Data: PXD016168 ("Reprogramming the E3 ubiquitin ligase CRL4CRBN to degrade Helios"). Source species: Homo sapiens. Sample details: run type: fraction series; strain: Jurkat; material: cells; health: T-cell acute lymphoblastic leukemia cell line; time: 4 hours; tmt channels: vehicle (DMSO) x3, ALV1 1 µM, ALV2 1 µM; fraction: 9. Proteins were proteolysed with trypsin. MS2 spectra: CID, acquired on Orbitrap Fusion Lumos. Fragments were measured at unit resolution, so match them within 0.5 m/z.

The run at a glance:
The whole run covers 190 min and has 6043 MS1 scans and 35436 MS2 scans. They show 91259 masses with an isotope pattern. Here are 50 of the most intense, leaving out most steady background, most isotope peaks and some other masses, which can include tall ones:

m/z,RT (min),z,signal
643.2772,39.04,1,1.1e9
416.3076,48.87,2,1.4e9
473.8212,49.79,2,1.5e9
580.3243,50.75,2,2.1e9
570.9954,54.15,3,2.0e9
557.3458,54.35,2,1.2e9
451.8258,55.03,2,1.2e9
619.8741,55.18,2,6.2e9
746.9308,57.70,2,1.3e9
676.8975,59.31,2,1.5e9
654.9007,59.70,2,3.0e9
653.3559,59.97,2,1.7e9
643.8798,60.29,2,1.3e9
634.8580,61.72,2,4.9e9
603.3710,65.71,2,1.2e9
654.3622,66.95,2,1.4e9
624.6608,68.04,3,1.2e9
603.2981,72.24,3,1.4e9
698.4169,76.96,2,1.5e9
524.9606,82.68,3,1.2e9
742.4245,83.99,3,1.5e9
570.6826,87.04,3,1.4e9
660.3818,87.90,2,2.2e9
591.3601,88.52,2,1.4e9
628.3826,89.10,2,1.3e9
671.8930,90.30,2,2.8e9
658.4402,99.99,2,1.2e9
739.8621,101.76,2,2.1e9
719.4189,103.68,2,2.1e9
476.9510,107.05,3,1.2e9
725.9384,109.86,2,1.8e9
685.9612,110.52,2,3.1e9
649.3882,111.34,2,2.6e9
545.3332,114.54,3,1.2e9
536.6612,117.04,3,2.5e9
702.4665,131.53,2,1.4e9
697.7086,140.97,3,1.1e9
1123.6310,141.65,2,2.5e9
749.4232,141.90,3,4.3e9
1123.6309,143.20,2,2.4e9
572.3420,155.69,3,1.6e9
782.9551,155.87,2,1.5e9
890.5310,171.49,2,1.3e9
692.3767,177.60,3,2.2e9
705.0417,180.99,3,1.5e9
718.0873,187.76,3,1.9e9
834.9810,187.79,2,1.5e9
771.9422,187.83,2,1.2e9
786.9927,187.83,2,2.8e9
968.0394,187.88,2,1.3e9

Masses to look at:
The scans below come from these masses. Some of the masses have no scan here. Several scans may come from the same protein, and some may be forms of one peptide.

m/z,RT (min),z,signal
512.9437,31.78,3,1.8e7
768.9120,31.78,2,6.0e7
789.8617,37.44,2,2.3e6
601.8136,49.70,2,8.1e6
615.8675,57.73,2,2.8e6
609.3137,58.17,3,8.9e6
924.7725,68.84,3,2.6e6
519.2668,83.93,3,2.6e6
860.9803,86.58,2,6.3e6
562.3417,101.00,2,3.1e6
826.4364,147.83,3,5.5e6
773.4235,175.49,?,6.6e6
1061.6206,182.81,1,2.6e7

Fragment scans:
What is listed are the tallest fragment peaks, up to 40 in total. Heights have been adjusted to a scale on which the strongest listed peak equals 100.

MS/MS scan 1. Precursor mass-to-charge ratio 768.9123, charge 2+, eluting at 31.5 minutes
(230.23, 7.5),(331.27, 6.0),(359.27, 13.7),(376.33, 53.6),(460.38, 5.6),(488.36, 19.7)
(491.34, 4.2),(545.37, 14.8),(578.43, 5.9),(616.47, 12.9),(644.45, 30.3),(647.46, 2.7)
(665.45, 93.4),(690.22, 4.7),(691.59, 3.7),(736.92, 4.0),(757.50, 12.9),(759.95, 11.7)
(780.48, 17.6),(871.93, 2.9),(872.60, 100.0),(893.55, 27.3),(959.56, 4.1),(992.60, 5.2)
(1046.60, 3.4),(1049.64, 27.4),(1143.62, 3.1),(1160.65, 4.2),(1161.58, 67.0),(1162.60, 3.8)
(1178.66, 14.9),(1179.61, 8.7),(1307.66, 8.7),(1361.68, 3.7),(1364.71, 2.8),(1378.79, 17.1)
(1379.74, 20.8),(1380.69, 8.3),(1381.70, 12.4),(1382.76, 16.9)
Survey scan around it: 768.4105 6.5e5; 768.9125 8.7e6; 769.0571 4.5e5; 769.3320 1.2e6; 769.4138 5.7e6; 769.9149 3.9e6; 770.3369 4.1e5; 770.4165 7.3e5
Hits:
#1 [TMT6plex]-EEGVIDSSDK[TMT6plex], secure, 99%
Assigned peaks: [(872.60, "b6+"), (665.45, "y4+"), (1161.58, "b9+"), (376.33, "y1+"), (644.45, "b4+"), (1049.64, "y8+"), (893.55, "y6+"), (488.36, "b2+"), (780.48, "y5+"), (1178.66, "y9+"), (545.37, "b3+"), (359.27, "b1+"), (757.50, "b5+"), (616.47, "a4+"), (759.95, "p-H2O++"), (1179.61, "y9+ isotope"), (331.27, "a1+"), (578.43, "y3+"), (460.38, "a2+"), (992.60, "y7+"), (491.34, "y2+"), (1160.65, "y9-H2O+"), (959.56, "b7+"), (1162.60, "b9+ isotope"), (1046.60, "b8+"), (1143.62, "b9-H2O+"), (647.46, "y4-H2O+")]

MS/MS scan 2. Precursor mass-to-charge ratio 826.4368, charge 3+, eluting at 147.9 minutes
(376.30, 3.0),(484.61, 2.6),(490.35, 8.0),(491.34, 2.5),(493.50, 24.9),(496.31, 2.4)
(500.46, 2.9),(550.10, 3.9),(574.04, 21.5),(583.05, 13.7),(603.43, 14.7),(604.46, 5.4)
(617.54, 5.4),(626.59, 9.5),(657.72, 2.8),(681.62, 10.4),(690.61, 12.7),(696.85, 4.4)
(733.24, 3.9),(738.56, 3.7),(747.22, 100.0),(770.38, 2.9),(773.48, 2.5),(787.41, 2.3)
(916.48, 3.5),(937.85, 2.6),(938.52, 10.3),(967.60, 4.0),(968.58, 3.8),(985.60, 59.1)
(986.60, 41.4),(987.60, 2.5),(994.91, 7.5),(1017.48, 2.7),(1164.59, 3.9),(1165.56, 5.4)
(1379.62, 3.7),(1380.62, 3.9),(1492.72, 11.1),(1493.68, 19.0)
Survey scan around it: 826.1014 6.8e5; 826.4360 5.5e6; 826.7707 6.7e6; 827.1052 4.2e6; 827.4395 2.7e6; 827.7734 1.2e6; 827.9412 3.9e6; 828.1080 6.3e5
Hits:
#1 [TMT6plex]-EGGQGEETFSQIPDGILNK[TMT6plex], secure, 99%
Assigned peaks: [(747.22, "b12++"), (985.60, "y7+"), (986.60, "y7+ isotope"), (493.50, "y7++"), (574.04, "b9-H2O++"), (603.43, "y3+"), (583.05, "b9++"), (690.61, "b11++"), (1492.72, "b12+"), (681.62, "b11-H2O++"), (626.59, "b10++"), (490.35, "y2+"), (604.46, "y3+ isotope"), (617.54, "b10-H2O++"), (967.60, "y7-H2O+"), (550.10, "y8++"), (1380.62, "b11+ isotope"), (1164.59, "b9+"), (1379.62, "b11+"), (916.48, "b7+"), (376.30, "y1+"), (770.38, "b6-NH3+"), (1017.48, "b8+"), (773.48, "y5+"), (491.34, "y2+ isotope"), (787.41, "b6+")]

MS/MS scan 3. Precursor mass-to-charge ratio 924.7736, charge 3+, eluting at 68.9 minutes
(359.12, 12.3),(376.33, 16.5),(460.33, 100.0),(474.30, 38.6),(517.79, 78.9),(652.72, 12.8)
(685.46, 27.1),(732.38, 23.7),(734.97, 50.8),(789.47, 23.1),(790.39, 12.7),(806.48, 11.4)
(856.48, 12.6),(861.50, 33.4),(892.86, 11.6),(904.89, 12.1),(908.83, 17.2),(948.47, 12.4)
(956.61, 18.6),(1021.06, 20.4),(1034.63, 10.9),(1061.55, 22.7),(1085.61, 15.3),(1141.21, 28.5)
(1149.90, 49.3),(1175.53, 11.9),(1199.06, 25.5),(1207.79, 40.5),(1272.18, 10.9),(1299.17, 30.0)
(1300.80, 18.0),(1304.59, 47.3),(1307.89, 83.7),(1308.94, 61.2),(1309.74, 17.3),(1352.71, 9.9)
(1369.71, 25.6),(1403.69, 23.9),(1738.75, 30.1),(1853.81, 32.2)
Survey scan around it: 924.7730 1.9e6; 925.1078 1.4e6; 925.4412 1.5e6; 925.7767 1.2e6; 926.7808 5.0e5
Hits:
#1 [TMT6plex]-EDEEESLNEVGYDDIGGC[Carbamidomethyl]RK[TMT6plex], secure, 99%
Assigned peaks: [(460.33, "y6++"), (517.79, "y7++"), (734.97, "y11++"), (1149.90, "y18++"), (1304.59, "b9+"), (1207.79, "y19++"), (474.30, "b2+"), (861.50, "b5+"), (1853.81, "b14+"), (1738.75, "b13+"), (1141.21, "y18-H2O++"), (685.46, "y10++"), (1369.71, "y10+"), (1403.69, "b10+"), (732.38, "b4+"), (789.47, "y5-NH3+"), (1061.55, "b7+"), (1021.06, "y16++"), (956.61, "y15++"), (376.33, "y1+"), (1085.61, "y17++"), (790.39, "y5-NH3+ isotope"), (856.48, "y13++"), (948.47, "b6+"), (359.12, "b1+"), (1175.53, "b8+"), (806.48, "y5+"), (1034.63, "y7+"), (1352.71, "y10-NH3+")]

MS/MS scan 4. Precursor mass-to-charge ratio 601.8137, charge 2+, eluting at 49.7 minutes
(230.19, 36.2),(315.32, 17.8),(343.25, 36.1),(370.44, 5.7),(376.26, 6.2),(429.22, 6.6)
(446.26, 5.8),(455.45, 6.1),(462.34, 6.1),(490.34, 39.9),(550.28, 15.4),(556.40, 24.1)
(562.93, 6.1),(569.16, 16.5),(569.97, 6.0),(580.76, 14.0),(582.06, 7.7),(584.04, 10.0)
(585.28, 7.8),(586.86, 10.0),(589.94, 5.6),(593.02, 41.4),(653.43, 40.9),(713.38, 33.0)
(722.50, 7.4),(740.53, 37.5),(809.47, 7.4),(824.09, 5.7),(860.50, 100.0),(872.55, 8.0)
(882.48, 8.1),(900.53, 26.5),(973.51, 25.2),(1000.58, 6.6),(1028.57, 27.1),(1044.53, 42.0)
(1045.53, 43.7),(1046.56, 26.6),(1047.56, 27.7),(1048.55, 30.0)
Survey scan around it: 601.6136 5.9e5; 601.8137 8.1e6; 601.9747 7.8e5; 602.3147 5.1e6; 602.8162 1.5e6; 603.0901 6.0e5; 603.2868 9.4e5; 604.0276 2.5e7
Hits:
#1 [TMT6plex]-LFYSC[Carbamidomethyl]QR, secure, 99%
Assigned peaks: [(860.50, "y6+"), (593.02, "p-H2O++"), (653.43, "b3+"), (490.34, "b2+"), (740.53, "b4+"), (343.25, "b1+"), (713.38, "y5+"), (1028.57, "b6+"), (900.53, "b5+"), (315.32, "a1+"), (550.28, "y4+"), (882.48, "b5-H2O+"), (872.55, "a5+"), (722.50, "b4-H2O+"), (1000.58, "a6+"), (462.34, "a2+"), (446.26, "y3-NH3+")]

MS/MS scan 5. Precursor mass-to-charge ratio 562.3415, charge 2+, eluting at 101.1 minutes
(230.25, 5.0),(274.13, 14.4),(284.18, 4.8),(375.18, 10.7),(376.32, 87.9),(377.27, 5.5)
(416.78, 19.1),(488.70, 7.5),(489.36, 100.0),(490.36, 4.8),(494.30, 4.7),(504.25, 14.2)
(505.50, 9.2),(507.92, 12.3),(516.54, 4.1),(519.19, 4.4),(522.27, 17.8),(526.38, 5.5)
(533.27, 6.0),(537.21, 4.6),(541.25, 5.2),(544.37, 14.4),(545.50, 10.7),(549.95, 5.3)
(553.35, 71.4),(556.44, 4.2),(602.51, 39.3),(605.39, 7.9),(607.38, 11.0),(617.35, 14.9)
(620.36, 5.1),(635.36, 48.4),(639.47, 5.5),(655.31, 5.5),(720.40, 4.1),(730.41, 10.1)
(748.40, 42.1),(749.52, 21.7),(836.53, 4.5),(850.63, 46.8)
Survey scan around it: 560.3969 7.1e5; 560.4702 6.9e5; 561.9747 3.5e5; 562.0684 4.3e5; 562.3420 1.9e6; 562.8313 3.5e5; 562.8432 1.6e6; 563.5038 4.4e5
Hits:
#1 LC[Carbamidomethyl]TFILK[TMT6plex], secure, 99%
Assigned peaks: [(489.36, "y2+"), (376.32, "y1+"), (553.35, "p-H2O++"), (635.36, "b5+"), (850.63, "y5+"), (748.40, "b6+"), (602.51, "y3+"), (749.52, "y4+"), (416.78, "y5-H2O++"), (522.27, "b4+"), (617.35, "b5-H2O+"), (274.13, "b2+"), (504.25, "b4-H2O+"), (607.38, "a5+"), (375.18, "b3+"), (730.41, "b6-H2O+"), (377.27, "y1+ isotope"), (490.36, "y2+ isotope"), (494.30, "a4+"), (720.40, "a6+")]

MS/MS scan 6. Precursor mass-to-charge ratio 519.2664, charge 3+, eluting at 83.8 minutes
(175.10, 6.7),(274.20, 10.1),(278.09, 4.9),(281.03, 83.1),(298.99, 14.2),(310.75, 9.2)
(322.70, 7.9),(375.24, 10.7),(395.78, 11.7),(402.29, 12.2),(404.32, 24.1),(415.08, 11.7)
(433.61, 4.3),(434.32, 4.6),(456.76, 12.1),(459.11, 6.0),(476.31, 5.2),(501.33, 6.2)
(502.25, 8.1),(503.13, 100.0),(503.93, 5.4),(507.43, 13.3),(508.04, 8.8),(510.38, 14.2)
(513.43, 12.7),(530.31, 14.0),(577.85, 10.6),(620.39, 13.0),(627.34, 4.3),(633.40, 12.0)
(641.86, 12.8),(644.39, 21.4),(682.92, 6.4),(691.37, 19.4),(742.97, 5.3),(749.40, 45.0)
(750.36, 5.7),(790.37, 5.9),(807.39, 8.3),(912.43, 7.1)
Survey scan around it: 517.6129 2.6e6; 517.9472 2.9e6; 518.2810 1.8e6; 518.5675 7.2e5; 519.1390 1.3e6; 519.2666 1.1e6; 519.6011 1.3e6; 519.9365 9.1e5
Hits:
#1 [TMT6plex]-FGWEYNQQVR, secure, 99%
Assigned peaks: [(749.40, "b4+"), (404.32, "y6++"), (644.39, "y5+"), (691.37, "b9++"), (530.31, "y4+"), (620.39, "b3+"), (641.86, "b8++"), (402.29, "y3+"), (456.76, "b5++"), (375.24, "b4++"), (577.85, "b7++"), (274.20, "y2+"), (310.75, "b3++"), (807.39, "y6+"), (322.70, "y5++"), (912.43, "b5+"), (175.10, "y1+"), (790.37, "y6-NH3+"), (750.36, "b4+ isotope"), (434.32, "b2+"), (627.34, "y5-NH3+")]

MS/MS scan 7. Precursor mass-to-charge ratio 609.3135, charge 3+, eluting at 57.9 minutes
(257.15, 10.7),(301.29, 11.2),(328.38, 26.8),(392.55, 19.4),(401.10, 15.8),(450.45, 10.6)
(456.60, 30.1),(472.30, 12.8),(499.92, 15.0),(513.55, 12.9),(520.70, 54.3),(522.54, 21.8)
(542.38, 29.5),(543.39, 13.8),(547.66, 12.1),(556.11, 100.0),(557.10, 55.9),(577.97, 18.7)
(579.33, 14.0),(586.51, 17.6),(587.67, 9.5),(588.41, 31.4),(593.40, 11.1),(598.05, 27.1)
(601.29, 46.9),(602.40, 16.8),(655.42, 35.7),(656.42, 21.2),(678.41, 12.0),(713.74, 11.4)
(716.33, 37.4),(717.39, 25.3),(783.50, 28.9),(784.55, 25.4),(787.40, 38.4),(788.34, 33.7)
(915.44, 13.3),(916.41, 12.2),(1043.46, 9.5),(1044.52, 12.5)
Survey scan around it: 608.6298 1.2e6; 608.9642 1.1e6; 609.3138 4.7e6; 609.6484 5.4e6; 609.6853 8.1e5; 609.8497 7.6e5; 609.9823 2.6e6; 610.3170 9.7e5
Hits:
#1 [TMT6plex]-IQALQQQADEAED[Dehydrated]R, favoured, 65%
#2 [TMT6plex]-IQALQQQADEAE[Dehydrated]DR, outside chance, 25%
Assigned peaks (first sequence): [(556.11, "b8++"), (520.70, "b7++"), (601.29, "y5+"), (787.40, "y7+"), (716.33, "y6+"), (655.42, "b4+"), (542.38, "b3+"), (783.50, "b5+"), (328.38, "b4++"), (522.54, "y9++"), (586.51, "y10++"), (602.40, "y5+ isotope"), (401.10, "y3+"), (543.39, "b3+ isotope"), (915.44, "y8+"), (472.30, "y4+"), (713.74, "b11++"), (301.29, "y5++"), (1043.46, "y9+")]

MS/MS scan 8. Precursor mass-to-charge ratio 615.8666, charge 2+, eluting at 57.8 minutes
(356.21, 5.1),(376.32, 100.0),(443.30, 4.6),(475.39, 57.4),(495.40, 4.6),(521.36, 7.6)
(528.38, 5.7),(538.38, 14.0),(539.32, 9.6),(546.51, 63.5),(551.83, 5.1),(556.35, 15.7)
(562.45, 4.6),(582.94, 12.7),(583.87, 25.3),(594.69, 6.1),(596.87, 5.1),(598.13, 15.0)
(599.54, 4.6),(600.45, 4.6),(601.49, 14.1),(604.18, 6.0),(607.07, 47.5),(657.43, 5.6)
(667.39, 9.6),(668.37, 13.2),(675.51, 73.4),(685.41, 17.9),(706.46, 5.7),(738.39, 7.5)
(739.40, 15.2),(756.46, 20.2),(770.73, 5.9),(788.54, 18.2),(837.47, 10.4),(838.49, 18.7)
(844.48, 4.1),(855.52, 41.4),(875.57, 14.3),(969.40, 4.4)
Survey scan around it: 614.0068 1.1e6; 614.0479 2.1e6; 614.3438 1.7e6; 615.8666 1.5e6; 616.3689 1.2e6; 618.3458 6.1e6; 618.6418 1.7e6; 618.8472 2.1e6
Hits:
#1 AGLNSLEAVK[TMT6plex], secure, 99%
Assigned peaks: [(376.32, "y1+"), (675.51, "y4+"), (546.51, "y3+"), (475.39, "y2+"), (607.07, "p-H2O++"), (855.52, "b9+"), (756.46, "b8+"), (838.49, "b9-NH3+"), (788.54, "y5+"), (685.41, "b7+"), (556.35, "b6+"), (739.40, "b8-NH3+"), (875.57, "y6+"), (538.38, "b6-H2O+"), (668.37, "b7-NH3+"), (837.47, "b9-H2O+"), (667.39, "b7-H2O+"), (738.39, "b8-H2O+"), (551.83, "y8++"), (356.21, "b4+"), (443.30, "b5+"), (495.40, "y7++")]

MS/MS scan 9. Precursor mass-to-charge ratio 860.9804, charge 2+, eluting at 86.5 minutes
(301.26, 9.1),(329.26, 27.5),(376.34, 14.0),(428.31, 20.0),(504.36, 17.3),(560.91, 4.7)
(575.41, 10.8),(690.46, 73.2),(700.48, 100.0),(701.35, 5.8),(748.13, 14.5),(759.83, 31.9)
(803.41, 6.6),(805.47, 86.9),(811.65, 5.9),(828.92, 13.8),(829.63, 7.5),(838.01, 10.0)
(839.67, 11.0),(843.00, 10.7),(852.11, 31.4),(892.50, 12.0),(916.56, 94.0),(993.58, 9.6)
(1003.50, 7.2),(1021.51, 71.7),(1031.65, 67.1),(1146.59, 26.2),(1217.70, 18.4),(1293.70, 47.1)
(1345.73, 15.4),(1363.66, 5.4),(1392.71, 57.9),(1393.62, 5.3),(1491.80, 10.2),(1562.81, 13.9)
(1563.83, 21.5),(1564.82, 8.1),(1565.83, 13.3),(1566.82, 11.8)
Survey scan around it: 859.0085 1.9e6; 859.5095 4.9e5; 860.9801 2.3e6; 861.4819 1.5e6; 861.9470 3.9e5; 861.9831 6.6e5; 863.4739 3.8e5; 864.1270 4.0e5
Hits:
#1 [TMT6plex]-VVFDDSEPVQK[TMT6plex], secure, 99%
Assigned peaks: [(700.48, "y4+"), (916.56, "y6+"), (805.47, "b5+"), (690.46, "b4+"), (1021.51, "b7+"), (1031.65, "y7+"), (1392.71, "y10+"), (1293.70, "y9+"), (852.11, "p-H2O++"), (329.26, "b1+"), (1146.59, "y8+"), (428.31, "b2+"), (1217.70, "b9+"), (504.36, "y2+"), (1345.73, "b10+"), (376.34, "y1+"), (892.50, "b6+"), (575.41, "b3+"), (993.58, "a7+"), (301.26, "a1+"), (829.63, "y5+"), (1003.50, "b7-H2O+"), (811.65, "y5-H2O+"), (701.35, "y4+ isotope"), (1393.62, "y10+ isotope")]

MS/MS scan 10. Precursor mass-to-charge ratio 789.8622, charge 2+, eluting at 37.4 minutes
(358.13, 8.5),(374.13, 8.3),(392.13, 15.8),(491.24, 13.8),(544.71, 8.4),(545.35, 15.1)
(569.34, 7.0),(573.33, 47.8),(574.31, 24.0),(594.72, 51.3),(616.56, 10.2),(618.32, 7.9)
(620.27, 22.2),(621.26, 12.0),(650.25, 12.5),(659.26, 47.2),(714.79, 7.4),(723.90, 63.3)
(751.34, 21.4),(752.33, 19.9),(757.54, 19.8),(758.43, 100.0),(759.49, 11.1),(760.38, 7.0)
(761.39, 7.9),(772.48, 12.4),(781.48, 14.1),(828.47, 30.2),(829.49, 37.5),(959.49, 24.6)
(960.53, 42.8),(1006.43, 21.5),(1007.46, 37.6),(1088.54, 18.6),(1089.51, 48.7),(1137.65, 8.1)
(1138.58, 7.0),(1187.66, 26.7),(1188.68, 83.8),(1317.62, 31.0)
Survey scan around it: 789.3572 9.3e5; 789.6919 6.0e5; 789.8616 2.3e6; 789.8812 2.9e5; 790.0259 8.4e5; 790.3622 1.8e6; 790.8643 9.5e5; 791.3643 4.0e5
Hits:
#1 [TMT6plex]-QTNPSAMEVEED, secure, 99%
Assigned peaks: [(573.33, "b3+"), (828.47, "b6+"), (1187.66, "b9+"), (959.49, "b7+"), (574.31, "b3+ isotope"), (620.27, "y5+"), (1006.43, "y9+"), (751.34, "y6+"), (757.54, "b5+"), (1088.54, "b8+"), (392.13, "y3+"), (545.35, "a3+"), (491.24, "y4+"), (621.26, "y5+ isotope"), (358.13, "b1+"), (374.13, "y3-H2O+")]

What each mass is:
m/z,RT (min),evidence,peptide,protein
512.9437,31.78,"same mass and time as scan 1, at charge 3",[TMT6plex]-EEGVIDSSDK[TMT6plex],EIF5
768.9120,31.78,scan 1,[TMT6plex]-EEGVIDSSDK[TMT6plex],EIF5
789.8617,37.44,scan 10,[TMT6plex]-QTNPSAMEVEED,VCP
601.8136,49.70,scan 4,[TMT6plex]-LFYSC[Carbamidomethyl]QR,SMG1
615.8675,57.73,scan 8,AGLNSLEAVK[TMT6plex],TPM4
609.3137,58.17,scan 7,[TMT6plex]-IQALQQQADEAED[Dehydrated]R (site uncertain),TPM4
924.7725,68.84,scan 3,[TMT6plex]-EDEEESLNEVGYDDIGGC[Carbamidomethyl]RK[TMT6plex],VCP
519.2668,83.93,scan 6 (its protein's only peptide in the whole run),[TMT6plex]-FGWEYNQQVR,TXNRD3 (rests on one peptide)
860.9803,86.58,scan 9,[TMT6plex]-VVFDDSEPVQK[TMT6plex],G3BP1
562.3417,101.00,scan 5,LC[Carbamidomethyl]TFILK[TMT6plex],EIF5
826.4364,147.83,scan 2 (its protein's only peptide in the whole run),[TMT6plex]-EGGQGEETFSQIPDGILNK[TMT6plex],ZNF627 (rests on one peptide)
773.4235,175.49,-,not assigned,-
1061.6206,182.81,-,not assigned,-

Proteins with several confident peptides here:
- Scans 1 and 5: 2 peptides of Eukaryotic translation initiation factor 5 (EIF5, P55010). These scans cover residues 137-143 and 252-261 of its 431 residues.
- Scans 3 and 10: 2 peptides of Transitional endoplasmic reticulum ATPase (VCP, P55072). These scans cover residues 192-211 and 714-725 of its 806 residues.
- Scans 7 and 8: 2 peptides of Tropomyosin alpha-4 chain (TPM4, P67936). These scans cover residues 2-11 and 14-27 of its 248 residues.